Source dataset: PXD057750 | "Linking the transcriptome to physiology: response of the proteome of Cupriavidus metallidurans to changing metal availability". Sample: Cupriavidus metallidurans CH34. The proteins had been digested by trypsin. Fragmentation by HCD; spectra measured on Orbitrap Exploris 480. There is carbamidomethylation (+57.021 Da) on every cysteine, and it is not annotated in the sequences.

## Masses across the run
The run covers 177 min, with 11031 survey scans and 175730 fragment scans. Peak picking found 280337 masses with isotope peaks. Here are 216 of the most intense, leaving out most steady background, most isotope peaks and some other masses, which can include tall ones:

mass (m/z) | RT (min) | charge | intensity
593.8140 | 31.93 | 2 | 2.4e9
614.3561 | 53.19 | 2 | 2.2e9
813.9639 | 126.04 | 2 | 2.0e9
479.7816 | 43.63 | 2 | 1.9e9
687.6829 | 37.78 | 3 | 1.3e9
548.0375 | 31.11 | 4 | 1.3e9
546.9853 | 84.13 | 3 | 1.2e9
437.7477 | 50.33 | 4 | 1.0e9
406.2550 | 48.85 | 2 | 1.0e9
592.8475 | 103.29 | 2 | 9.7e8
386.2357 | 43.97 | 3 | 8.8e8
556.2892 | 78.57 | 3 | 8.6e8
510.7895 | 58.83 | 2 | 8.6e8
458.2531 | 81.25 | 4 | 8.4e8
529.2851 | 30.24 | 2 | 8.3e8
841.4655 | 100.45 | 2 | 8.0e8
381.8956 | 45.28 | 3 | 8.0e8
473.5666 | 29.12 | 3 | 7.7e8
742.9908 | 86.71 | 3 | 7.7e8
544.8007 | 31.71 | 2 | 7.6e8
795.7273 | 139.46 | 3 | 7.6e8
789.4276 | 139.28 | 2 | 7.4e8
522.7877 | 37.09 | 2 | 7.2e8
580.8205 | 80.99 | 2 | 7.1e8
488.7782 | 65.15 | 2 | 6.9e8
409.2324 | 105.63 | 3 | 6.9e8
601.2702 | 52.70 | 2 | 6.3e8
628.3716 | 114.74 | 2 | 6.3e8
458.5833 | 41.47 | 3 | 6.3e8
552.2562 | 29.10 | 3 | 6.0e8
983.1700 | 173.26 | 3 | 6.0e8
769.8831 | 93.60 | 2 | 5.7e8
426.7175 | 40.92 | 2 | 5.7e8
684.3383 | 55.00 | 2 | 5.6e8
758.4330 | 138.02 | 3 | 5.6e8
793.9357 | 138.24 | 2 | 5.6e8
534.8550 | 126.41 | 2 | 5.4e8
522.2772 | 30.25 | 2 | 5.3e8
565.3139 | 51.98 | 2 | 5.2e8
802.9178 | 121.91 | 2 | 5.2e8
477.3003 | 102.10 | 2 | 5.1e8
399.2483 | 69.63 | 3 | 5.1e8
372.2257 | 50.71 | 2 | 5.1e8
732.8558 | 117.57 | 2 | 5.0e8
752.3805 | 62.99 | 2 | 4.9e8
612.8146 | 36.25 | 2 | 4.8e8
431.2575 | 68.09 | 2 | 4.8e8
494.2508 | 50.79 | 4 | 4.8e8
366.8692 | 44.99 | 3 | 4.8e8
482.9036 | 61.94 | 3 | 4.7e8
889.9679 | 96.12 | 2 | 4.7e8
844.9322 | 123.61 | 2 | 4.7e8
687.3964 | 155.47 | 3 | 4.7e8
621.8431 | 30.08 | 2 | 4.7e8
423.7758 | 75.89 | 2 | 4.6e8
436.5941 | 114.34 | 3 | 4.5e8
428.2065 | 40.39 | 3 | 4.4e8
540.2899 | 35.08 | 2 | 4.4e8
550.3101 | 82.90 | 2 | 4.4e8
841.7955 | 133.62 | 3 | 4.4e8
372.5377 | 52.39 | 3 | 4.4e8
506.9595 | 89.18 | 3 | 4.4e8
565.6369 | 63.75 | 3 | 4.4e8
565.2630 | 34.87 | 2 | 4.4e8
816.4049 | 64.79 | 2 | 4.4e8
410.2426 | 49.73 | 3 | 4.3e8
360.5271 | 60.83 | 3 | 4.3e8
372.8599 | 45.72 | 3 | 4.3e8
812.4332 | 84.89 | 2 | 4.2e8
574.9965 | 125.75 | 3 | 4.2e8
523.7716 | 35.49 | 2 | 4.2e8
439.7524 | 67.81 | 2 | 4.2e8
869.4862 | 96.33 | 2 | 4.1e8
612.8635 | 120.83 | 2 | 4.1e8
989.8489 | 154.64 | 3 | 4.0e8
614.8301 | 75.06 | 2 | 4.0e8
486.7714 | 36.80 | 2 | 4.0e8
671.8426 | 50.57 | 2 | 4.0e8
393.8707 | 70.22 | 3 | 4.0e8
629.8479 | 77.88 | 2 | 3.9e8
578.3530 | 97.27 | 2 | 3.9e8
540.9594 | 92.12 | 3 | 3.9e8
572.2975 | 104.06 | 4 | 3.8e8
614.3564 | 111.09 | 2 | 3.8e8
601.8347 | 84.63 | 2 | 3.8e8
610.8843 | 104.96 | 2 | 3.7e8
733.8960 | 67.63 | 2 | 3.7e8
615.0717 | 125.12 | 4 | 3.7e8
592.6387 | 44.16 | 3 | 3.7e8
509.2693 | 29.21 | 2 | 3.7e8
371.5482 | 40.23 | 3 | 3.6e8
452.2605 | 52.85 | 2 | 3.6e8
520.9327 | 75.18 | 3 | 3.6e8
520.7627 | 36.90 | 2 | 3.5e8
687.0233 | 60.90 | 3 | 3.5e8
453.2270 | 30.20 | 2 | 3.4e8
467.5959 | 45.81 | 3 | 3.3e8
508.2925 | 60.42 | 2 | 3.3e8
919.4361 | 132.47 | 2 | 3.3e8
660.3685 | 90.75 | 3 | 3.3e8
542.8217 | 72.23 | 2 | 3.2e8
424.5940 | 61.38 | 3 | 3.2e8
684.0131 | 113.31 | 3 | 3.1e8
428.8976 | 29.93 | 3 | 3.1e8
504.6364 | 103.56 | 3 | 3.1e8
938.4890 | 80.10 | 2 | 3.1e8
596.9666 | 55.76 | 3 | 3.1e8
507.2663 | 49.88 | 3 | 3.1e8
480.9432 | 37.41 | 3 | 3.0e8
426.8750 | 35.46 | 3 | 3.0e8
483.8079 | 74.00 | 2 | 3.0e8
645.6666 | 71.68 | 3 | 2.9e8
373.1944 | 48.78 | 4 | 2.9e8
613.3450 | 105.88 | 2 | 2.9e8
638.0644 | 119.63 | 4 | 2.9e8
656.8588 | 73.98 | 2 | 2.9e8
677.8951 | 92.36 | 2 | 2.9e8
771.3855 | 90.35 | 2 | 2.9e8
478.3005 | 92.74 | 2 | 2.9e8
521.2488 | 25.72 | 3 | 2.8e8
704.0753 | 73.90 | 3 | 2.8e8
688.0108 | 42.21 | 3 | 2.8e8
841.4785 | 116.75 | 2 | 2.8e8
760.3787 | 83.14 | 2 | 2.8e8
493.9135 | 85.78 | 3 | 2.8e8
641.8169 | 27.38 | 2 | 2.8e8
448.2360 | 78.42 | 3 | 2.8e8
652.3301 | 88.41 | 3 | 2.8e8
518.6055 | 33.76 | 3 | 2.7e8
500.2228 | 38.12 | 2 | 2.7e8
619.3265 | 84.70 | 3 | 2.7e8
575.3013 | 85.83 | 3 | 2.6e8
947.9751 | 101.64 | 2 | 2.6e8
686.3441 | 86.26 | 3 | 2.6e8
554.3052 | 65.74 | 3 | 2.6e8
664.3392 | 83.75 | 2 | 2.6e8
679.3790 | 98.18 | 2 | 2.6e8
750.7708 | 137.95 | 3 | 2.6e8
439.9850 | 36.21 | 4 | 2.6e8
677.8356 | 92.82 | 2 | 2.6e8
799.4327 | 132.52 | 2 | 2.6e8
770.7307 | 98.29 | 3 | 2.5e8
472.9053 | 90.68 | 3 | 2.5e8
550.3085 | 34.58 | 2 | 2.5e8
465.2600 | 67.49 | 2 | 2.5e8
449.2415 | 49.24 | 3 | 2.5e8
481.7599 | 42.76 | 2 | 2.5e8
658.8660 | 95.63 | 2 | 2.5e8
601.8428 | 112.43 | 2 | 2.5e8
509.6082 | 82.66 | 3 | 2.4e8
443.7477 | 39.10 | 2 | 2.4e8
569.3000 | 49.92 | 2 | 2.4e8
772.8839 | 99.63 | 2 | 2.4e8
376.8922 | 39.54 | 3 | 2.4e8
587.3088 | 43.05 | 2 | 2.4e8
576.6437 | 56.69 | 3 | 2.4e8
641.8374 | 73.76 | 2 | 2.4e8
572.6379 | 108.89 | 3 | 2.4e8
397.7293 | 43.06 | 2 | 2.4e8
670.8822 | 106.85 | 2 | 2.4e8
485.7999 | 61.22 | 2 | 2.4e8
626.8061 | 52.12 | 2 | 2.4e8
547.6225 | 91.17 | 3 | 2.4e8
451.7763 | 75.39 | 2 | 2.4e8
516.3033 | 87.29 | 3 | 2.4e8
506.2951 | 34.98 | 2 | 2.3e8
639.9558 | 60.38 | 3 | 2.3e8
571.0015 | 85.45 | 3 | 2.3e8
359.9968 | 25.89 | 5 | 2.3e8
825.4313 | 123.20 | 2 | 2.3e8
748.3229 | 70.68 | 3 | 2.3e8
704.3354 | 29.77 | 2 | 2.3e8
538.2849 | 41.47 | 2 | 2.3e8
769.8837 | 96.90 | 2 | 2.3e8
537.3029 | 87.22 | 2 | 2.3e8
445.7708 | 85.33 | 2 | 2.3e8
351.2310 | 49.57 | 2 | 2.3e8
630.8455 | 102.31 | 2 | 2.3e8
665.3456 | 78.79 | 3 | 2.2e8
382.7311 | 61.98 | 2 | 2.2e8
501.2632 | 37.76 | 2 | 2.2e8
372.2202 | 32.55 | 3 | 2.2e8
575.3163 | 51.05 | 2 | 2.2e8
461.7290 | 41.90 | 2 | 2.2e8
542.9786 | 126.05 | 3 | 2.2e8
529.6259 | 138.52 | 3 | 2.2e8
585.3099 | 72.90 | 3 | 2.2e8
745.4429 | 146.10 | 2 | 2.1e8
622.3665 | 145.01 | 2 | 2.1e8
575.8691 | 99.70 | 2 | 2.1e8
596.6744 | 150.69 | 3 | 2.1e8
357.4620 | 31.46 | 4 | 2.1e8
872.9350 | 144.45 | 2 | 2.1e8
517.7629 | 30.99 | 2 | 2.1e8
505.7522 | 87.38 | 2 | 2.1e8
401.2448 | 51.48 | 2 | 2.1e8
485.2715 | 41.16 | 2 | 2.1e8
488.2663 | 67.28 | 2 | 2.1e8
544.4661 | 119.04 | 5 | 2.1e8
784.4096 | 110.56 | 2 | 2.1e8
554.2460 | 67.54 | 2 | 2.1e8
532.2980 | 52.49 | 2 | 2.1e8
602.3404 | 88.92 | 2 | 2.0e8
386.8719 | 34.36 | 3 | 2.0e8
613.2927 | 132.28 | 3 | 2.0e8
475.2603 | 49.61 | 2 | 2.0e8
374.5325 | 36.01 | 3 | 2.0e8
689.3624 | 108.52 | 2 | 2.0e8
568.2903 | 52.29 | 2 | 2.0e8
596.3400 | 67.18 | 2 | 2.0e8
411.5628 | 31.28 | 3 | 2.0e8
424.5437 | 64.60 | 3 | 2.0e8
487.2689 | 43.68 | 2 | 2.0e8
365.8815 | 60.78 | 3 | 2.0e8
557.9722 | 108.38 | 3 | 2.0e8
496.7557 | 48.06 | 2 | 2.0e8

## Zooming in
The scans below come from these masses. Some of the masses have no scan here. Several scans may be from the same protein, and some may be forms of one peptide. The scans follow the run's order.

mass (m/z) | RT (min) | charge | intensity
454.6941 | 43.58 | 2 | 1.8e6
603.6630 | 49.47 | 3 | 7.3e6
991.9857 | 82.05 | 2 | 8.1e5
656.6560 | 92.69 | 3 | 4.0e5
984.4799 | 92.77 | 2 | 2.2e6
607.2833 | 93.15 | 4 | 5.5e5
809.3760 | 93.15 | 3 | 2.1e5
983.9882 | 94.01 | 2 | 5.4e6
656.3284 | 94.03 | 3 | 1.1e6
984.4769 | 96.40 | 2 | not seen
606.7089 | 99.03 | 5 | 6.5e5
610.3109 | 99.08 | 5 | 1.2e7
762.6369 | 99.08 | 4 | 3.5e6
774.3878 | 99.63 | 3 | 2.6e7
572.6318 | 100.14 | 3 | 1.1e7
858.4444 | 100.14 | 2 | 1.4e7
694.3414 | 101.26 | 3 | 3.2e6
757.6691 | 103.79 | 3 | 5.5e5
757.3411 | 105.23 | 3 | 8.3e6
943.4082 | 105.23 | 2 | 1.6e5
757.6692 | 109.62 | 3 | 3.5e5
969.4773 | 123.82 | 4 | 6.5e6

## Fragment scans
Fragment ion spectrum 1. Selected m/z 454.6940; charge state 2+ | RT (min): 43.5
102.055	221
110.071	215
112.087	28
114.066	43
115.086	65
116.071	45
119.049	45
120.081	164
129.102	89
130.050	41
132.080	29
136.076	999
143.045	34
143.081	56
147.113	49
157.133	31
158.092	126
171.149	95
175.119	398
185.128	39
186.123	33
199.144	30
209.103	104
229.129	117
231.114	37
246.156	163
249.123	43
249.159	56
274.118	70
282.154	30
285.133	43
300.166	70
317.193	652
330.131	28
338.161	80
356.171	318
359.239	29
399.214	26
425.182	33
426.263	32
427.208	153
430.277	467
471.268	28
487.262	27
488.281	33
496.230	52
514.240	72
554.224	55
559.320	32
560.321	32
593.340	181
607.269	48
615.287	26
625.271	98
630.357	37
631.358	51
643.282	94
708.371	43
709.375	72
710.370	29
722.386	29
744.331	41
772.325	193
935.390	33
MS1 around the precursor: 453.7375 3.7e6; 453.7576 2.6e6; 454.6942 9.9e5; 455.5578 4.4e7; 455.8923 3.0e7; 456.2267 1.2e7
Plausible peptides:
1. DWEEAMK [80%]
Fragment ions:
102.055	221	immonium E
110.071	215	n/a
112.087	28	n/a
114.066	43	n/a
115.086	65	n/a
116.071	45	n/a
119.049	45	n/a
120.081	164	n/a
129.102	89	y1-H2O
130.050	41	n/a
132.080	29	n/a
136.076	999	n/a
143.045	34	n/a
143.081	56	n/a
147.113	49	y1
157.133	31	n/a
158.092	126	n/a
171.149	95	n/a
175.119	398	n/a
185.128	39	n/a
186.123	33	n/a
199.144	30	n/a
209.103	104	n/a
229.129	117	n/a
231.114	37	n/a
246.156	163	n/a
249.123	43	n/a
249.159	56	n/a
274.118	70	a2
282.154	30	n/a
285.133	43	n/a
300.166	70	n/a
317.193	652	n/a
330.131	28	n/a
338.161	80	n/a
356.171	318	n/a
359.239	29	n/a
399.214	26	n/a
425.182	33	n/a
426.263	32	n/a
427.208	153	n/a
430.277	467	n/a
471.268	28	n/a
487.262	27	n/a
488.281	33	n/a
496.230	52	n/a
514.240	72	n/a
554.224	55	n/a
559.320	32	n/a
560.321	32	n/a
593.340	181	n/a
607.269	48	y5
615.287	26	n/a
625.271	98	n/a
630.357	37	n/a
631.358	51	n/a
643.282	94	n/a
708.371	43	n/a
709.375	72	n/a
710.370	29	n/a
722.386	29	n/a
744.331	41	n/a
772.325	193	n/a
935.390	33	n/a
Likely also present: AFHASEEYLAAR, charge 3, m/z 455.56; its peaks: y1 175.119, y2 246.156, y3 317.193, b3 356.171, b4 427.208, y4 430.277, b5 514.240, y5 593.340, b6 643.282, y6 722.386, b7 772.325, b8 935.390

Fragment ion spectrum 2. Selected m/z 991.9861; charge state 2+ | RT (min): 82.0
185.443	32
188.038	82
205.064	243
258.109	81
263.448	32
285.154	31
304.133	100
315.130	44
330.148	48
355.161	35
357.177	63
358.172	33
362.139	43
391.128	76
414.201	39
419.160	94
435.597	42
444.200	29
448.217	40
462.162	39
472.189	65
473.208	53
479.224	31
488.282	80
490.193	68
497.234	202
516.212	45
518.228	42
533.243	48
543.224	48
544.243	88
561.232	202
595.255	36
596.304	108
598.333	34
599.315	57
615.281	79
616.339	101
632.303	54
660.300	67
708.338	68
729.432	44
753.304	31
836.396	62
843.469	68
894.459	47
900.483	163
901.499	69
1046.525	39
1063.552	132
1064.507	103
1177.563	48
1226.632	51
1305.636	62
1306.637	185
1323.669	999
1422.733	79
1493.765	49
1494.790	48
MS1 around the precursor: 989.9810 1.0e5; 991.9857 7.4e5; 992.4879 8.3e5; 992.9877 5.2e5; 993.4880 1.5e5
Plausible peptides:
1. GM(ox)VDAAVPYYGGGIQNNLK [99%]
Fragment ions:
185.443	32	n/a
188.038	82	n/a
205.064	243	b2
258.109	81	int DAA
263.448	32	n/a
285.154	31	int GGGI
304.133	100	b3
315.130	44	n/a
330.148	48	n/a
355.161	35	b4-CH4SO
357.177	63	int VDAA
358.172	33	n/a
362.139	43	int M(ox)VD
391.128	76	n/a
414.201	39	n/a
419.160	94	b4
435.597	42	n/a
444.200	29	n/a
448.217	40	n/a
462.162	39	n/a
472.189	65	b5-H2O
473.208	53	n/a
479.224	31	n/a
488.282	80	y4
490.193	68	b5
497.234	202	b6-CH4SO
516.212	45	n/a
518.228	42	n/a
533.243	48	n/a
543.224	48	b6-H2O
544.243	88	n/a
561.232	202	b6
595.255	36	n/a
596.304	108	b7-CH4SO
598.333	34	n/a
599.315	57	y5-NH3
615.281	79	n/a
616.339	101	y5
632.303	54	a7
660.300	67	b7
708.338	68	n/a
729.432	44	y6
753.304	31	n/a
836.396	62	n/a
843.469	68	y8
894.459	47	n/a
900.483	163	y9
901.499	69	n/a
1046.525	39	y10-NH3
1063.552	132	y10
1064.507	103	n/a
1177.563	48	n/a
1226.632	51	y11
1305.636	62	n/a
1306.637	185	y12-NH3
1323.669	999	y12
1422.733	79	y13
1493.765	49	y14
1494.790	48	n/a

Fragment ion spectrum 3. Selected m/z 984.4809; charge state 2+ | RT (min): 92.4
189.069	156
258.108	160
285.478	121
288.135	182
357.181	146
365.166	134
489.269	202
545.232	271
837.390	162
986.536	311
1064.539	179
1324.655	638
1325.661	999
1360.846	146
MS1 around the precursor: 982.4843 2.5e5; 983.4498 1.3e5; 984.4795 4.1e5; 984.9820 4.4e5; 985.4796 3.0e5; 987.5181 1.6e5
Plausible peptides:
1. GMVDAAVPYYGGGIQN(deam)NLK [50%]
2. GMVDAAVPYYGGGIQNN(deam)LK [35%]
Fragment ions (best match):
189.069	156	b2
258.108	160	int DAA
285.478	121	n/a
288.135	182	b3
357.181	146	n/a
365.166	134	n/a
489.269	202	y4
545.232	271	b6
837.390	162	n/a
986.536	311	n/a
1064.539	179	y10
1324.655	638	y12
1325.661	999	y12 isotope
1360.846	146	n/a

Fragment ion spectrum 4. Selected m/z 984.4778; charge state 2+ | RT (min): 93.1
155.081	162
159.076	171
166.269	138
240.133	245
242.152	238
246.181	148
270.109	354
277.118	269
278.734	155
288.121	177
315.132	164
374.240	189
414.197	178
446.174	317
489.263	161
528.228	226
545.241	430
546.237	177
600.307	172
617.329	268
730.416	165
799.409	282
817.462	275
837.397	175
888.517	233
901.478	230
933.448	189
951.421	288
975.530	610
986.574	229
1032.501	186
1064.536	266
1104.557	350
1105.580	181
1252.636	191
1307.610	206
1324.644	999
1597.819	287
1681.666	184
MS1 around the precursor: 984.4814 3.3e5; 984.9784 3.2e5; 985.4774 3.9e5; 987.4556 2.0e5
Plausible peptides:
1. GMVDAAVPYYGGGIQN(deam)NLK [85%]
Fragment ions:
155.081	162	n/a
159.076	171	n/a
166.269	138	n/a
240.133	245	n/a
242.152	238	int AAV
246.181	148	n/a
270.109	354	n/a
277.118	269	n/a
278.734	155	n/a
288.121	177	n/a
315.132	164	n/a
374.240	189	y3
414.197	178	int GIQN(deam)
446.174	317	n/a
489.263	161	y4
528.228	226	n/a
545.241	430	b6
546.237	177	n/a
600.307	172	y5-NH3
617.329	268	y5
730.416	165	y6
799.409	282	n/a
817.462	275	n/a
837.397	175	n/a
888.517	233	n/a
901.478	230	y9
933.448	189	n/a
951.421	288	n/a
975.530	610	n/a
986.574	229	n/a
1032.501	186	n/a
1064.536	266	y10
1104.557	350	n/a
1105.580	181	n/a
1252.636	191	n/a
1307.610	206	y12-NH3
1324.644	999	y12
1597.819	287	n/a
1681.666	184	n/a

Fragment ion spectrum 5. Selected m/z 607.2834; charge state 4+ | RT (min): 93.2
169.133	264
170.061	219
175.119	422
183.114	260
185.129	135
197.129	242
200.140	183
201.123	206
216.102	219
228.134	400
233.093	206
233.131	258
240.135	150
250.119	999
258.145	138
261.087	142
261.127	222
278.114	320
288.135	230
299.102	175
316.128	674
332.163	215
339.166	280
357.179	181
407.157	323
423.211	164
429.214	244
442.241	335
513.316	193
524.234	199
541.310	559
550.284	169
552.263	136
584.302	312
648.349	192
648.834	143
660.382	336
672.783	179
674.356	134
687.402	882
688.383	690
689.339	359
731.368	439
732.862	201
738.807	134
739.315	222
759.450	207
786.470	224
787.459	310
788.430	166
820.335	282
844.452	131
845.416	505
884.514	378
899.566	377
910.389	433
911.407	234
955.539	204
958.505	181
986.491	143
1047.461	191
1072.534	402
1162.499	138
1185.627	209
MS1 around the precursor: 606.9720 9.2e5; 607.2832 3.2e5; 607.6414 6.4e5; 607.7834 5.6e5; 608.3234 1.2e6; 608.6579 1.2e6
Plausible peptides:
1. RGVEVFVYDQADHGFNCWAR [90%]
Fragment ions:
169.133	264	n/a
170.061	219	n/a
175.119	422	y1
183.114	260	n/a
185.129	135	n/a
197.129	242	n/a
200.140	183	n/a
201.123	206	n/a
216.102	219	n/a
228.134	400	n/a
233.093	206	n/a
233.131	258	n/a
240.135	150	n/a
250.119	999	n/a
258.145	138	n/a
261.087	142	n/a
261.127	222	n/a
278.114	320	n/a
288.135	230	n/a
299.102	175	n/a
316.128	674	n/a
332.163	215	n/a
339.166	280	n/a
357.179	181	n/a
407.157	323	n/a
423.211	164	n/a
429.214	244	n/a
442.241	335	b4
513.316	193	a5
524.234	199	y8^2+
541.310	559	b5
550.284	169	n/a
552.263	136	n/a
584.302	312	n/a
648.349	192	n/a
648.834	143	n/a
660.382	336	a6
672.783	179	y11-NH3^2+
674.356	134	n/a
687.402	882	n/a
688.383	690	b6
689.339	359	n/a
731.368	439	n/a
732.862	201	n/a
738.807	134	y12^2+
739.315	222	y12^2+ isotope
759.450	207	n/a
786.470	224	n/a
787.459	310	n/a
788.430	166	n/a
820.335	282	y13^2+
844.452	131	n/a
845.416	505	n/a
884.514	378	n/a
899.566	377	n/a
910.389	433	y7
911.407	234	n/a
955.539	204	n/a
958.505	181	n/a
986.491	143	n/a
1047.461	191	y8
1072.534	402	n/a
1162.499	138	y9
1185.627	209	n/a
Likely also present: NYEVQINIGVHEFEK, charge 3, m/z 606.97; its peaks: b2 278.114, b3 407.157, y4 552.263, y7 845.416, y8 958.505, y10 1185.627

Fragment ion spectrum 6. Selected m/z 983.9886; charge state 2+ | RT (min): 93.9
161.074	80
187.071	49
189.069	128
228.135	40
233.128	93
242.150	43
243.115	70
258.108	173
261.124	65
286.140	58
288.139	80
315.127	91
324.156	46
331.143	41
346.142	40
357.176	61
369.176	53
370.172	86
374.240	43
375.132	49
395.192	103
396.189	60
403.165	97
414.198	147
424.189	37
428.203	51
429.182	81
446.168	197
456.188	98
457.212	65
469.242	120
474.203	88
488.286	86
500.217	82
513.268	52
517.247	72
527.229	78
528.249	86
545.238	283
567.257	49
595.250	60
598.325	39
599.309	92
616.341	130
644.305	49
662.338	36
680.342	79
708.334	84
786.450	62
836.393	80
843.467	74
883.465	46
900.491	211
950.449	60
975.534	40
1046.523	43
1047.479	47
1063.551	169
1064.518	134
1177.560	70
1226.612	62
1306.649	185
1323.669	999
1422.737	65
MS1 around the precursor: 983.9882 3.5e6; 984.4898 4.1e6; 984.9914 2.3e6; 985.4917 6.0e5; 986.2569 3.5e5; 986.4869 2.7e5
Relative to scan 4, this peptide measures about 0.98 Da lighter. Shared peaks include that scan's b6 and y3. Moved by the same mass: scan 4's y4 to 488.286, y5 to 616.341, y9 to 900.491, y10 to 1063.551, y12 to 1323.669.
Plausible peptides:
1. GMVDAAVPYYGGGIQNNLK [99%]
Fragment ions:
161.074	80	a2
187.071	49	int DA
189.069	128	b2
228.135	40	int NL
233.128	93	int PY-CO
242.150	43	int IQ
243.115	70	n/a
258.108	173	int DAA
261.124	65	int PY
286.140	58	int VDA
288.139	80	b3
315.127	91	n/a
324.156	46	n/a
331.143	41	n/a
346.142	40	int MVD
357.176	61	int VDAA
369.176	53	n/a
370.172	86	n/a
374.240	43	y3
375.132	49	n/a
395.192	103	n/a
396.189	60	n/a
403.165	97	b4
414.198	147	n/a
424.189	37	int PYY
428.203	51	n/a
429.182	81	n/a
446.168	197	n/a
456.188	98	b5-H2O
457.212	65	n/a
469.242	120	n/a
474.203	88	b5
488.286	86	y4
500.217	82	n/a
513.268	52	n/a
517.247	72	a6
527.229	78	b6-H2O
528.249	86	n/a
545.238	283	b6
567.257	49	n/a
595.250	60	int PYYGGG
598.325	39	n/a
599.309	92	y5-NH3
616.341	130	y5
644.305	49	b7
662.338	36	y12^2+
680.342	79	n/a
708.334	84	n/a
786.450	62	y7
836.393	80	n/a
843.467	74	y8
883.465	46	y9-NH3
900.491	211	y9
950.449	60	n/a
975.534	40	n/a
1046.523	43	y10-NH3
1047.479	47	n/a
1063.551	169	y10
1064.518	134	n/a
1177.560	70	n/a
1226.612	62	y11
1306.649	185	y12-NH3
1323.669	999	y12
1422.737	65	y13

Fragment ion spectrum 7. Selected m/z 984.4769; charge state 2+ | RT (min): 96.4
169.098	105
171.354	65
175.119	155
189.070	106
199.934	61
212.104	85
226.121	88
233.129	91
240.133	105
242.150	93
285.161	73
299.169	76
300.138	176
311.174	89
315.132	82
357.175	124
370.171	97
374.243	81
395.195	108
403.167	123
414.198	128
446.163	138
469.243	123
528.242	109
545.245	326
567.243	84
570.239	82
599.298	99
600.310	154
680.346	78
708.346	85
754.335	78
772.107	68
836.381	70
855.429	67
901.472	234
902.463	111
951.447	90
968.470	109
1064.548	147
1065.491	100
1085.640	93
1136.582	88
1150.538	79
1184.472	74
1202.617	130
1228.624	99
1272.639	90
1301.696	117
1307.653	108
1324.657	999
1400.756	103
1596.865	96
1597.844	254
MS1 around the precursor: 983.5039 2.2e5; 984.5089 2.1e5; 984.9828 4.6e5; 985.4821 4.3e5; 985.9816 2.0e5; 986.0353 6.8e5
Same precursor as scan 4, but 3 min later. The peaks in common include that scan's b6, y3, y9, y10 and y12.
Plausible peptides:
1. GMVDAAVPYYGGGIQN(deam)NLK [80%]
Fragment ions:
169.098	105	n/a
171.354	65	n/a
175.119	155	n/a
189.070	106	b2
199.934	61	n/a
212.104	85	n/a
226.121	88	n/a
233.129	91	n/a
240.133	105	n/a
242.150	93	int AAV
285.161	73	n/a
299.169	76	n/a
300.138	176	n/a
311.174	89	n/a
315.132	82	n/a
357.175	124	n/a
370.171	97	n/a
374.243	81	y3
395.195	108	n/a
403.167	123	b4
414.198	128	int GIQN(deam)
446.163	138	n/a
469.243	123	n/a
528.242	109	n/a
545.245	326	b6
567.243	84	n/a
570.239	82	n/a
599.298	99	n/a
600.310	154	y5-NH3
680.346	78	n/a
708.346	85	n/a
754.335	78	n/a
772.107	68	n/a
836.381	70	n/a
855.429	67	n/a
901.472	234	y9
902.463	111	n/a
951.447	90	n/a
968.470	109	n/a
1064.548	147	y10
1065.491	100	n/a
1085.640	93	n/a
1136.582	88	n/a
1150.538	79	n/a
1184.472	74	n/a
1202.617	130	n/a
1228.624	99	n/a
1272.639	90	n/a
1301.696	117	n/a
1307.653	108	y12-NH3
1324.657	999	y12
1400.756	103	n/a
1596.865	96	n/a
1597.844	254	n/a

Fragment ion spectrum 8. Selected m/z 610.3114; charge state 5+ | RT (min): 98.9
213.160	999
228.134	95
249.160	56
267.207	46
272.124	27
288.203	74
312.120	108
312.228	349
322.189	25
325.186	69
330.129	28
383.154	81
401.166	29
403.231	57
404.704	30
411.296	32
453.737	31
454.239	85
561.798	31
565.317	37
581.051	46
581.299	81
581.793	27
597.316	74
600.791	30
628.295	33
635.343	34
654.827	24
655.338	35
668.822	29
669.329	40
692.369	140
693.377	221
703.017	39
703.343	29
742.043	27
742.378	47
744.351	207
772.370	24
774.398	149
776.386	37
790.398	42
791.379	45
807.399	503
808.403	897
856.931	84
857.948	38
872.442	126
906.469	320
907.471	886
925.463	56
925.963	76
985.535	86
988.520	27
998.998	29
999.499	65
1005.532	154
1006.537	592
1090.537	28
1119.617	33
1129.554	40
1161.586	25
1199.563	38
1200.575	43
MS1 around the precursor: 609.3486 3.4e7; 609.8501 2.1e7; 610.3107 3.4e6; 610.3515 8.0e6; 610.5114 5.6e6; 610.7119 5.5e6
Plausible peptides:
1. EAEALNVPVQFHYGALDAHIKPEDVER [99%]
Fragment ions:
213.160	999	n/a
228.134	95	n/a
249.160	56	n/a
267.207	46	n/a
272.124	27	int AEA
288.203	74	n/a
312.120	108	b3-H2O
312.228	349	n/a
322.189	25	int AHI
325.186	69	int PVQ
330.129	28	b3
383.154	81	b4-H2O
401.166	29	b4
403.231	57	y3
404.704	30	n/a
411.296	32	n/a
453.737	31	n/a
454.239	85	n/a
561.798	31	y9^2+
565.317	37	n/a
581.051	46	n/a
581.299	81	n/a
581.793	27	n/a
597.316	74	y10^2+
600.791	30	n/a
628.295	33	b6
635.343	34	n/a
654.827	24	y11^2+
655.338	35	n/a
668.822	29	n/a
669.329	40	n/a
692.369	140	n/a
693.377	221	n/a
703.017	39	n/a
703.343	29	n/a
742.043	27	y19^3+
742.378	47	y19^3+ isotope
744.351	207	y6
772.370	24	n/a
774.398	149	y20^3+
776.386	37	n/a
790.398	42	n/a
791.379	45	n/a
807.399	503	b8-NH3
808.403	897	n/a
856.931	84	y15^2+
857.948	38	n/a
872.442	126	y7
906.469	320	n/a
907.471	886	n/a
925.463	56	y16^2+
925.963	76	y16^2+ isotope
985.535	86	y8
988.520	27	n/a
998.998	29	y17^2+
999.499	65	y17^2+ isotope
1005.532	154	n/a
1006.537	592	n/a
1090.537	28	n/a
1119.617	33	n/a
1129.554	40	n/a
1161.586	25	n/a
1199.563	38	n/a
1200.575	43	n/a

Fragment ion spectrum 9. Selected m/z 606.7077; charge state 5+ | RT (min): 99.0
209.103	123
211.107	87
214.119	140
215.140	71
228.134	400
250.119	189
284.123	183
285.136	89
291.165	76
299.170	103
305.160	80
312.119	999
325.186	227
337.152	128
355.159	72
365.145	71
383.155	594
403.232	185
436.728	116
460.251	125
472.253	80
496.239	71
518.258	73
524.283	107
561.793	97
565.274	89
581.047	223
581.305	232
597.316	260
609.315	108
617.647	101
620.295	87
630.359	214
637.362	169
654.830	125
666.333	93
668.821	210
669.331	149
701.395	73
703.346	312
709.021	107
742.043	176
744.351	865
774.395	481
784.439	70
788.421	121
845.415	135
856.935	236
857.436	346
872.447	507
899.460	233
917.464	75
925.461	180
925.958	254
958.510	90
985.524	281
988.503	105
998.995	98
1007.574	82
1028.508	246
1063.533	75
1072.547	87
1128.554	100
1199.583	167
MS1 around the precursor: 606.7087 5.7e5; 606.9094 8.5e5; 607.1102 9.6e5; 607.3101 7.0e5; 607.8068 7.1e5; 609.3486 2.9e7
Relative to scan 8, the neutral mass is about 18.02 Da lighter. Shared peaks include scan 8's y9^2+, y10^2+, y11^2+, y15^2+, y16^2+, y17^2+, y19^3+ and y20^3+. Shifted by that mass: that scan's b3 to 312.119, b4 to 383.155.
Plausible peptides:
1. (pyro)-EAEALNVPVQFHYGALDAHIKPEDVER [75%]
Fragment ions:
209.103	123	int AH
211.107	87	n/a
214.119	140	int NV
215.140	71	n/a
228.134	400	int LN
250.119	189	n/a
284.123	183	a3
285.136	89	int FH
291.165	76	n/a
299.170	103	int ALN
305.160	80	n/a
312.119	999	b3
325.186	227	int PVQ
337.152	128	n/a
355.159	72	a4
365.145	71	b4-H2O
383.155	594	b4
403.232	185	y3
436.728	116	y7^2+
460.251	125	n/a
472.253	80	int PVQF
496.239	71	b5
518.258	73	y4
524.283	107	n/a
561.793	97	y9^2+
565.274	89	n/a
581.047	223	n/a
581.305	232	n/a
597.316	260	y10^2+
609.315	108	int PVQFH
617.647	101	n/a
620.295	87	n/a
630.359	214	n/a
637.362	169	n/a
654.830	125	y11^2+
666.333	93	y17^3+
668.821	210	n/a
669.331	149	n/a
701.395	73	n/a
703.346	312	n/a
709.021	107	y18^3+
742.043	176	y19^3+
744.351	865	y6
774.395	481	y20^3+
784.439	70	n/a
788.421	121	n/a
845.415	135	n/a
856.935	236	y15^2+
857.436	346	y15^2+ isotope
872.447	507	y7
899.460	233	n/a
917.464	75	n/a
925.461	180	y16^2+
925.958	254	y16^2+ isotope
958.510	90	n/a
985.524	281	y8
988.503	105	n/a
998.995	98	y17^2+
1007.574	82	n/a
1028.508	246	n/a
1063.533	75	n/a
1072.547	87	n/a
1128.554	100	n/a
1199.583	167	n/a

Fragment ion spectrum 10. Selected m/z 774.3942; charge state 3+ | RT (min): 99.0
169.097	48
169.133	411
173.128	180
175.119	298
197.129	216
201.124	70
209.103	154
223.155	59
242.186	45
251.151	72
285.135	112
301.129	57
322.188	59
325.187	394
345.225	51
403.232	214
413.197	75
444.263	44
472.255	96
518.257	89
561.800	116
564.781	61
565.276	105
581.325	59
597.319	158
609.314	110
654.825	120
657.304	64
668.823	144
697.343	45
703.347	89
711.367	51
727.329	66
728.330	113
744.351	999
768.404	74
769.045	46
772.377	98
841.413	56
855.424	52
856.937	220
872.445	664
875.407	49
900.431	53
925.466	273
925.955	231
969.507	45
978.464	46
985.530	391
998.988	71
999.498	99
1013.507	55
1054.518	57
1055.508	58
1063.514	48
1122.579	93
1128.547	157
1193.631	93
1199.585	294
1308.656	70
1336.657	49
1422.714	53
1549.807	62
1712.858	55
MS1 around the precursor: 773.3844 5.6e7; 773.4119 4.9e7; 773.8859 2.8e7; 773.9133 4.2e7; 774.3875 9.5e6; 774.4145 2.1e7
Relative to scan 8, the neutral mass is about 726.36 Da lighter. The peaks in common include scan 8's y7, y8, y9^2+, y10^2+, y11^2+, y15^2+, y16^2+ and y17^2+.
Plausible peptides:
1. PVQFHYGALDAHIKPEDVER [99%]
Fragment ions:
169.097	48	n/a
169.133	411	a2
173.128	180	n/a
175.119	298	y1
197.129	216	b2
201.124	70	n/a
209.103	154	int AH
223.155	59	int HI-CO
242.186	45	int IK
251.151	72	int HI
285.135	112	int FH
301.129	57	int HY
322.188	59	int AHI
325.187	394	b3
345.225	51	n/a
403.232	214	y3
413.197	75	n/a
444.263	44	a4
472.255	96	b4
518.257	89	y4
561.800	116	y9^2+
564.781	61	b10^2+
565.276	105	n/a
581.325	59	n/a
597.319	158	y10^2+
609.314	110	b5
654.825	120	y11^2+
657.304	64	n/a
668.823	144	b12^2+
697.343	45	n/a
703.347	89	n/a
711.367	51	y12^2+
727.329	66	y6-NH3
728.330	113	n/a
744.351	999	y6
768.404	74	prec-H2O^3+
769.045	46	n/a
772.377	98	b6
841.413	56	n/a
855.424	52	y7-NH3
856.937	220	y15^2+
872.445	664	y7
875.407	49	n/a
900.431	53	b8
925.466	273	y16^2+
925.955	231	n/a
969.507	45	n/a
978.464	46	n/a
985.530	391	y8
998.988	71	y17^2+
999.498	99	y17^2+ isotope
1013.507	55	b9
1054.518	57	y18-NH3^2+
1055.508	58	n/a
1063.514	48	n/a
1122.579	93	y9
1128.547	157	b10
1193.631	93	y10
1199.585	294	b11
1308.656	70	y11
1336.657	49	b12
1422.714	53	n/a
1549.807	62	y14
1712.858	55	y15

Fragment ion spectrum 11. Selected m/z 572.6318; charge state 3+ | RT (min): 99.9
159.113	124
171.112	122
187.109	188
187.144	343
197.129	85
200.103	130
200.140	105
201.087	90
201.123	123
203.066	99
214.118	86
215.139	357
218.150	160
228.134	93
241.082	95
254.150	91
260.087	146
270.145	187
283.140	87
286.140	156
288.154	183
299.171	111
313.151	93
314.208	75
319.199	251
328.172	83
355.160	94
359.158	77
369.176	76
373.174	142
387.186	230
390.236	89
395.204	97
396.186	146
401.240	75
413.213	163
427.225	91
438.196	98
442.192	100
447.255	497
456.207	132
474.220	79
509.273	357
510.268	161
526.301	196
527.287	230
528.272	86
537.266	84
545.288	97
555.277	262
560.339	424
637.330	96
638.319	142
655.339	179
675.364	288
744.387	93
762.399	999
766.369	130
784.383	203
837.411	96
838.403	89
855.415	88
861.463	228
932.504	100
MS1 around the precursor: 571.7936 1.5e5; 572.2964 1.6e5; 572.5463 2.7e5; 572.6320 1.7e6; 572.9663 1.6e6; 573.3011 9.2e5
Plausible peptides:
1. QAVNLEEAVSDIGATAK [99%]
Fragment ions:
159.113	124	n/a
171.112	122	int AV
187.109	188	y4-NH3^2+
187.144	343	n/a
197.129	85	n/a
200.103	130	b2
200.140	105	y2-H2O
201.087	90	int EA
201.123	123	y2-NH3
203.066	99	int SD
214.118	86	int VN
215.139	357	n/a
218.150	160	y2
228.134	93	int NL
241.082	95	n/a
254.150	91	n/a
260.087	146	n/a
270.145	187	n/a
283.140	87	n/a
286.140	156	int DIG
288.154	183	n/a
299.171	111	b3
313.151	93	n/a
314.208	75	n/a
319.199	251	y3
328.172	83	n/a
355.160	94	n/a
359.158	77	n/a
369.176	76	n/a
373.174	142	int AVSD
387.186	230	int EAVS
390.236	89	y4
395.204	97	b4-H2O
396.186	146	b4-NH3
401.240	75	n/a
413.213	163	b4
427.225	91	n/a
438.196	98	n/a
442.192	100	n/a
447.255	497	y5
456.207	132	n/a
474.220	79	n/a
509.273	357	b5-NH3
510.268	161	n/a
526.301	196	b5
527.287	230	n/a
528.272	86	n/a
537.266	84	n/a
545.288	97	n/a
555.277	262	n/a
560.339	424	y6
637.330	96	b6-H2O
638.319	142	b6-NH3
655.339	179	b6
675.364	288	y7
744.387	93	y8-H2O
762.399	999	y8
766.369	130	b7-H2O
784.383	203	b7
837.411	96	b8-H2O
838.403	89	b8-NH3
855.415	88	b8
861.463	228	y9
932.504	100	y10

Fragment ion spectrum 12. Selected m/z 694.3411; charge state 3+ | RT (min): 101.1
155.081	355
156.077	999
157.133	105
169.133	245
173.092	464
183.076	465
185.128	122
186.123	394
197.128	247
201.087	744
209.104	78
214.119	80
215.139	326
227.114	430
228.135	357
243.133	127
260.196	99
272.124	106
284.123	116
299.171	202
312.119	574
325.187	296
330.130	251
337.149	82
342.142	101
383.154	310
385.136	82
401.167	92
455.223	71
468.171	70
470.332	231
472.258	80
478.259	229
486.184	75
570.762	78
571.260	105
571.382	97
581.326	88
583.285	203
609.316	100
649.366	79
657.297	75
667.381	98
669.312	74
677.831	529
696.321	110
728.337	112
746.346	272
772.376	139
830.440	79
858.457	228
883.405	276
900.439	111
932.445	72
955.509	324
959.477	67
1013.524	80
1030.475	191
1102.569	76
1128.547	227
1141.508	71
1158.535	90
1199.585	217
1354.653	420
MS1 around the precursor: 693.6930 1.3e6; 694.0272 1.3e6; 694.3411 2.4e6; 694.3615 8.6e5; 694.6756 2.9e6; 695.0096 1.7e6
Plausible peptides:
1. EAEALNVPVQFHYGALDAH [99%]
Fragment ions:
155.081	355	n/a
156.077	999	y1
157.133	105	int AL-CO
169.133	245	int VP-CO
173.092	464	a2
183.076	465	b2-H2O
185.128	122	int AL
186.123	394	int NV-CO
197.128	247	int VP
201.087	744	b2
209.104	78	y2-H2O
214.119	80	int NV
215.139	326	n/a
227.114	430	y2
228.135	357	int LN
243.133	127	n/a
260.196	99	n/a
272.124	106	int AEA
284.123	116	n/a
299.171	202	int ALN
312.119	574	b3-H2O
325.187	296	int PVQ
330.130	251	b3
337.149	82	n/a
342.142	101	y3
383.154	310	b4-H2O
385.136	82	n/a
401.167	92	b4
455.223	71	y4
468.171	70	n/a
470.332	231	n/a
472.258	80	int PVQF
478.259	229	n/a
486.184	75	n/a
570.762	78	y10-H2O^2+
571.260	105	y10-NH3^2+
571.382	97	n/a
581.326	88	n/a
583.285	203	y6
609.316	100	int PVQFH
649.366	79	n/a
657.297	75	n/a
667.381	98	n/a
669.312	74	y12-NH3^2+
677.831	529	y12^2+
696.321	110	n/a
728.337	112	y7-H2O
746.346	272	y7
772.376	139	int PVQFHY
830.440	79	n/a
858.457	228	n/a
883.405	276	y8
900.439	111	n/a
932.445	72	n/a
955.509	324	n/a
959.477	67	n/a
1013.524	80	n/a
1030.475	191	y9
1102.569	76	n/a
1128.547	227	n/a
1141.508	71	y10-NH3
1158.535	90	y10
1199.585	217	n/a
1354.653	420	y12

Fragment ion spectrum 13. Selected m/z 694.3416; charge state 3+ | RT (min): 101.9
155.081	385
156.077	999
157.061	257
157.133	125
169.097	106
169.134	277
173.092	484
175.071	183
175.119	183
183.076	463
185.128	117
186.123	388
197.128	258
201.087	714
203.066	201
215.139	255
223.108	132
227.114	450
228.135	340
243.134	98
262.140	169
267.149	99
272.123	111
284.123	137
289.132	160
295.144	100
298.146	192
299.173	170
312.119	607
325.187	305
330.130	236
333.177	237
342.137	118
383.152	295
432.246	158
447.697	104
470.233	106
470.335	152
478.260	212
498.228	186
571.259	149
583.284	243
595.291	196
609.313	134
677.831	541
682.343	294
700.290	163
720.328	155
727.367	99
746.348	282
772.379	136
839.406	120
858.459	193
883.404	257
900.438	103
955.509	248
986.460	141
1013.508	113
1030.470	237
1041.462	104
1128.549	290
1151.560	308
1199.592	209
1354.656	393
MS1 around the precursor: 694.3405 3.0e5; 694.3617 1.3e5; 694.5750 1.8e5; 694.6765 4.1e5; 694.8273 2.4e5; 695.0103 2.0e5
Same precursor as scan 12. The peaks in common include that scan's y1, y2, y6, y7, y8, y9, y12 and y12^2+.
Plausible peptides:
1. EAEALNVPVQFHYGALDAH [99%]
Fragment ions:
155.081	385	n/a
156.077	999	y1
157.061	257	n/a
157.133	125	int AL-CO
169.097	106	n/a
169.134	277	int VP-CO
173.092	484	a2
175.071	183	n/a
175.119	183	n/a
183.076	463	b2-H2O
185.128	117	int AL
186.123	388	n/a
197.128	258	int VP
201.087	714	b2
203.066	201	n/a
215.139	255	n/a
223.108	132	n/a
227.114	450	y2
228.135	340	int LN
243.134	98	n/a
262.140	169	n/a
267.149	99	n/a
272.123	111	int AEA
284.123	137	n/a
289.132	160	n/a
295.144	100	n/a
298.146	192	n/a
299.173	170	int ALN
312.119	607	b3-H2O
325.187	305	int PVQ
330.130	236	b3
333.177	237	n/a
342.137	118	n/a
383.152	295	b4-H2O
432.246	158	n/a
447.697	104	n/a
470.233	106	n/a
470.335	152	n/a
478.260	212	n/a
498.228	186	n/a
571.259	149	y10-NH3^2+
583.284	243	y6
595.291	196	n/a
609.313	134	int PVQFH
677.831	541	y12^2+
682.343	294	n/a
700.290	163	n/a
720.328	155	n/a
727.367	99	b7
746.348	282	y7
772.379	136	int PVQFHY
839.406	120	n/a
858.459	193	n/a
883.404	257	y8
900.438	103	n/a
955.509	248	n/a
986.460	141	n/a
1013.508	113	n/a
1030.470	237	y9
1041.462	104	n/a
1128.549	290	n/a
1151.560	308	n/a
1199.592	209	n/a
1354.656	393	y12

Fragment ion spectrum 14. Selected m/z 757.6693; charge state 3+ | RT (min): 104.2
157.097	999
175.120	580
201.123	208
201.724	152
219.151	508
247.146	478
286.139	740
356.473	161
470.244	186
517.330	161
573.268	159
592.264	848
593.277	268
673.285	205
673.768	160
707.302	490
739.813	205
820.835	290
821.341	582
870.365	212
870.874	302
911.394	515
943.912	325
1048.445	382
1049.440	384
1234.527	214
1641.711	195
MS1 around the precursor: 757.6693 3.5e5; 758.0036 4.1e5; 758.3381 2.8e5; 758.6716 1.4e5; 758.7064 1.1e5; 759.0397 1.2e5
Plausible peptides:
1. GVEVFVYDQADHGFN(deam)CWAR [99%]
Fragment ions:
157.097	999	b2
175.120	580	y1
201.123	208	n/a
201.724	152	n/a
219.151	508	int VF-CO
247.146	478	int VF
286.139	740	b3
356.473	161	n/a
470.244	186	n/a
517.330	161	n/a
573.268	159	n/a
592.264	848	y4
593.277	268	n/a
673.285	205	y11-NH3^2+
673.768	160	n/a
707.302	490	y5
739.813	205	n/a
820.835	290	y13^2+
821.341	582	n/a
870.365	212	y14^2+
870.874	302	y14^2+ isotope
911.394	515	y7
943.912	325	y15^2+
1048.445	382	y8
1049.440	384	y17-NH3^2+
1234.527	214	y10
1641.711	195	n/a

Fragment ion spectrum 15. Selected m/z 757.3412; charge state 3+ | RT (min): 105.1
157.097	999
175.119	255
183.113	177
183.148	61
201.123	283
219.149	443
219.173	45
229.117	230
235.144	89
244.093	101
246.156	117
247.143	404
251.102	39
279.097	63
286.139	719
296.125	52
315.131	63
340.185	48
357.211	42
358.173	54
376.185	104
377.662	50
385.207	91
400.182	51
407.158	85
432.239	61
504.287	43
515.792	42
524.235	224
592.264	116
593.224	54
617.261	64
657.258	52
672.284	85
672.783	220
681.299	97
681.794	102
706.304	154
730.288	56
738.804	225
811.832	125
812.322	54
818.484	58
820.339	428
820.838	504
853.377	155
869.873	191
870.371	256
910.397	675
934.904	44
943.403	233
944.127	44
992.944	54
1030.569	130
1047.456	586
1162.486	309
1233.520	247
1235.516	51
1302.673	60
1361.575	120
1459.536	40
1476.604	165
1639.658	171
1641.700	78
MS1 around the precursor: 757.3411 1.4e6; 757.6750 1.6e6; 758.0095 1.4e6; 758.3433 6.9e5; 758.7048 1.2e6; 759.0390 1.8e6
Against scan 14, this peptide measures about 0.98 Da lighter. Recurring here: that scan's b2, b3, y1 and y4. Moved by the same mass, divided by the ion's charge: scan 14's y5 to 706.304, y7 to 910.397, y8 to 1047.456, y10 to 1233.520, y13^2+ to 820.339.
Plausible peptides:
1. GVEVFVYDQADHGFNCWAR [99%]
Fragment ions:
157.097	999	b2
175.119	255	y1
183.113	177	n/a
183.148	61	n/a
201.123	283	int VE-CO
219.149	443	int VF-CO
219.173	45	n/a
229.117	230	int VE
235.144	89	n/a
244.093	101	int DQ
246.156	117	y2
247.143	404	int VF
251.102	39	int YD-CO
279.097	63	int YD
286.139	719	b3
296.125	52	n/a
315.131	63	int DQA
340.185	48	n/a
357.211	42	a4
358.173	54	int EVF-H2O
376.185	104	int EVF
377.662	50	n/a
385.207	91	b4
400.182	51	n/a
407.158	85	int YDQ
432.239	61	y3
504.287	43	n/a
515.792	42	n/a
524.235	224	y8^2+
592.264	116	y4
593.224	54	n/a
617.261	64	y10^2+
657.258	52	n/a
672.284	85	y11-H2O^2+
672.783	220	y11-NH3^2+
681.299	97	y11^2+
681.794	102	n/a
706.304	154	y5
730.288	56	y12-NH3^2+
738.804	225	y12^2+
811.832	125	y13-NH3^2+
812.322	54	n/a
818.484	58	n/a
820.339	428	y13^2+
820.838	504	y13^2+ isotope
853.377	155	y6
869.873	191	y14^2+
870.371	256	y14^2+ isotope
910.397	675	y7
934.904	44	n/a
943.403	233	y15^2+
944.127	44	n/a
992.944	54	y16^2+
1030.569	130	n/a
1047.456	586	y8
1162.486	309	y9
1233.520	247	y10
1235.516	51	n/a
1302.673	60	n/a
1361.575	120	y11
1459.536	40	n/a
1476.604	165	y12
1639.658	171	y13
1641.700	78	n/a

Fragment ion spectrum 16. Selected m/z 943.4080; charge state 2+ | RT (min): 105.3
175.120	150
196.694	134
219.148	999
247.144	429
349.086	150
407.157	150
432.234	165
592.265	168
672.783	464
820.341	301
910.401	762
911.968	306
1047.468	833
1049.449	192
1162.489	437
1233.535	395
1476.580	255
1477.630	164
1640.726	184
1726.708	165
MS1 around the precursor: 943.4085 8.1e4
Compared with scan 15, the neutral mass is about 384.20 Da lighter. The two peak together, so the shorter may have broken off the longer in the ion source. The peaks in common include that scan's y3, y4, y7, y8, y9, y10, y12 and y13^2+.
Plausible peptides:
1. FVYDQADHGFNCWAR [99%]
Fragment ions:
175.120	150	y1
196.694	134	n/a
219.148	999	a2
247.144	429	b2
349.086	150	n/a
407.157	150	int YDQ
432.234	165	y3
592.265	168	y4
672.783	464	y11-NH3^2+
820.341	301	y13^2+
910.401	762	y7
911.968	306	n/a
1047.468	833	y8
1049.449	192	n/a
1162.489	437	y9
1233.535	395	y10
1476.580	255	y12
1477.630	164	n/a
1640.726	184	n/a
1726.708	165	n/a

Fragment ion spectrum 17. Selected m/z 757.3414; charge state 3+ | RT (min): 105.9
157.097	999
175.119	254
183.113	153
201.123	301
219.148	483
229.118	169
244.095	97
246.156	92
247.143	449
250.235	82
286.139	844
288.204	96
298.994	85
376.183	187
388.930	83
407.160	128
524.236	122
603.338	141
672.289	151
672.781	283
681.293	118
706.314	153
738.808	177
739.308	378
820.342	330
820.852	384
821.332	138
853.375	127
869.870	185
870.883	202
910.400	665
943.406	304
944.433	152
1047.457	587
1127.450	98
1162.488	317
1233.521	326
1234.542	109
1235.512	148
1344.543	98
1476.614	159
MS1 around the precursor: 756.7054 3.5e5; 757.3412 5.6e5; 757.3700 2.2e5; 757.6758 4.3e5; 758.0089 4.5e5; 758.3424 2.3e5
Same precursor as scan 15. Shared peaks include scan 15's y9, y10, y11^2+, y12, y12^2+, y13^2+, y14^2+ and y15^2+.
Plausible peptides:
1. GVEVFVYDQADHGFNCWAR [99%]
Fragment ions:
157.097	999	b2
175.119	254	y1
183.113	153	n/a
201.123	301	int VE-CO
219.148	483	int VF-CO
229.118	169	int VE
244.095	97	int DQ
246.156	92	y2
247.143	449	int VF
250.235	82	n/a
286.139	844	b3
288.204	96	n/a
298.994	85	n/a
376.183	187	n/a
388.930	83	n/a
407.160	128	n/a
524.236	122	y8^2+
603.338	141	n/a
672.289	151	n/a
672.781	283	y11-NH3^2+
681.293	118	y11^2+
706.314	153	y5
738.808	177	y12^2+
739.308	378	n/a
820.342	330	y13^2+
820.852	384	n/a
821.332	138	n/a
853.375	127	y6
869.870	185	y14^2+
870.883	202	n/a
910.400	665	y7
943.406	304	y15^2+
944.433	152	n/a
1047.457	587	y8
1127.450	98	n/a
1162.488	317	y9
1233.521	326	y10
1234.542	109	n/a
1235.512	148	n/a
1344.543	98	y11-NH3
1476.614	159	y12

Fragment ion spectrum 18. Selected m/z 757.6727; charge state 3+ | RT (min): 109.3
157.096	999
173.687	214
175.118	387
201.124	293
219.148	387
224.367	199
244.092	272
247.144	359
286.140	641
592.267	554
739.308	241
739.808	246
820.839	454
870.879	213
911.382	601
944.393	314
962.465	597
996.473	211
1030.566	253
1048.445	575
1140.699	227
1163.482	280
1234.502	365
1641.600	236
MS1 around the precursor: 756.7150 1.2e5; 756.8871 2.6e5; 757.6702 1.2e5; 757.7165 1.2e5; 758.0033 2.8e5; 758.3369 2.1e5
The same precursor as scan 14, but 5 min later. Recurring here: that scan's b2, b3, y1, y4, y7, y8, y10 and y13^2+.
Plausible peptides:
1. GVEVFVYDQADHGFN(deam)CWAR [98%]
Fragment ions:
157.096	999	b2
173.687	214	n/a
175.118	387	y1
201.124	293	n/a
219.148	387	int VF-CO
224.367	199	n/a
244.092	272	int DQ
247.144	359	int VF
286.140	641	b3
592.267	554	y4
739.308	241	y12^2+
739.808	246	y12^2+ isotope
820.839	454	y13^2+
870.879	213	n/a
911.382	601	y7
944.393	314	n/a
962.465	597	n/a
996.473	211	n/a
1030.566	253	n/a
1048.445	575	y8
1140.699	227	n/a
1163.482	280	y9
1234.502	365	y10
1641.600	236	n/a

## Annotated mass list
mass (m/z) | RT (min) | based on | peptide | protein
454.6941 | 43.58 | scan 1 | DWEEAMK (uncertain) | Carboxymethylenebutenolidase (Dienelactone) hydrolase (DLH) (Q1LH59), if the peptide is right
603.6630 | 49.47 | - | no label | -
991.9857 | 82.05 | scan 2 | GM(ox)VDAAVPYYGGGIQNNLK | Carboxymethylenebutenolidase (Dienelactone) hydrolase (DLH) (Q1LH59)
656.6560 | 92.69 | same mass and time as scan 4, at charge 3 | GMVDAAVPYYGGGIQN(deam)NLK | Carboxymethylenebutenolidase (Dienelactone) hydrolase (DLH) (Q1LH59)
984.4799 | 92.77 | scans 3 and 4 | GMVDAAVPYYGGGIQN(deam)NLK | Carboxymethylenebutenolidase (Dienelactone) hydrolase (DLH) (Q1LH59)
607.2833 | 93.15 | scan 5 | RGVEVFVYDQADHGFNCWAR | Carboxymethylenebutenolidase (Dienelactone) hydrolase (DLH) (Q1LH59)
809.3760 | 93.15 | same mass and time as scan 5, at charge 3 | RGVEVFVYDQADHGFNCWAR | Carboxymethylenebutenolidase (Dienelactone) hydrolase (DLH) (Q1LH59)
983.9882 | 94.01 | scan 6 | GMVDAAVPYYGGGIQNNLK | Carboxymethylenebutenolidase (Dienelactone) hydrolase (DLH) (Q1LH59)
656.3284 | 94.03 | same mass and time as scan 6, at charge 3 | GMVDAAVPYYGGGIQNNLK | Carboxymethylenebutenolidase (Dienelactone) hydrolase (DLH) (Q1LH59)
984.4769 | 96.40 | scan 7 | GMVDAAVPYYGGGIQN(deam)NLK (uncertain) | Carboxymethylenebutenolidase (Dienelactone) hydrolase (DLH) (Q1LH59), if the peptide is right
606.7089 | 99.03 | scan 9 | (pyro)-EAEALNVPVQFHYGALDAHIKPEDVER (uncertain) | Carboxymethylenebutenolidase (Dienelactone) hydrolase (DLH) (Q1LH59), if the peptide is right
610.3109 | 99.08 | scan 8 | EAEALNVPVQFHYGALDAHIKPEDVER | Carboxymethylenebutenolidase (Dienelactone) hydrolase (DLH) (Q1LH59)
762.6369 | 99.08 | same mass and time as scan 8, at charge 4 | EAEALNVPVQFHYGALDAHIKPEDVER | Carboxymethylenebutenolidase (Dienelactone) hydrolase (DLH) (Q1LH59)
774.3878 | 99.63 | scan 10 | PVQFHYGALDAHIKPEDVER | Carboxymethylenebutenolidase (Dienelactone) hydrolase (DLH) (Q1LH59)
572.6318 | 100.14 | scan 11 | QAVNLEEAVSDIGATAK | Carboxymethylenebutenolidase (Dienelactone) hydrolase (DLH) (Q1LH59)
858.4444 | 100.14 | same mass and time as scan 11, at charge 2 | QAVNLEEAVSDIGATAK | Carboxymethylenebutenolidase (Dienelactone) hydrolase (DLH) (Q1LH59)
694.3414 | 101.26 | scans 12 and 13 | EAEALNVPVQFHYGALDAH | Carboxymethylenebutenolidase (Dienelactone) hydrolase (DLH) (Q1LH59)
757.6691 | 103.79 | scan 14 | GVEVFVYDQADHGFN(deam)CWAR | Carboxymethylenebutenolidase (Dienelactone) hydrolase (DLH) (Q1LH59)
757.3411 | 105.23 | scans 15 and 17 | GVEVFVYDQADHGFNCWAR | Carboxymethylenebutenolidase (Dienelactone) hydrolase (DLH) (Q1LH59)
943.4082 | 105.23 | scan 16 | FVYDQADHGFNCWAR | Carboxymethylenebutenolidase (Dienelactone) hydrolase (DLH) (Q1LH59)
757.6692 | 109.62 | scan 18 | GVEVFVYDQADHGFN(deam)CWAR | Carboxymethylenebutenolidase (Dienelactone) hydrolase (DLH) (Q1LH59)
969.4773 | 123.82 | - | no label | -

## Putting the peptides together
- Scans 2, 3, 4, 5, 6, 8, 10, 11, 12, 13, 14, 15, 16, 17 and 18: 8 peptides of Carboxymethylenebutenolidase (Dienelactone) hydrolase (DLH) (Rmet_3645, Q1LH59). These scans cover residues 92-108, 139-184 and 193-212 of its 236 residues. Scans 1, 7 and 9 may belong here too.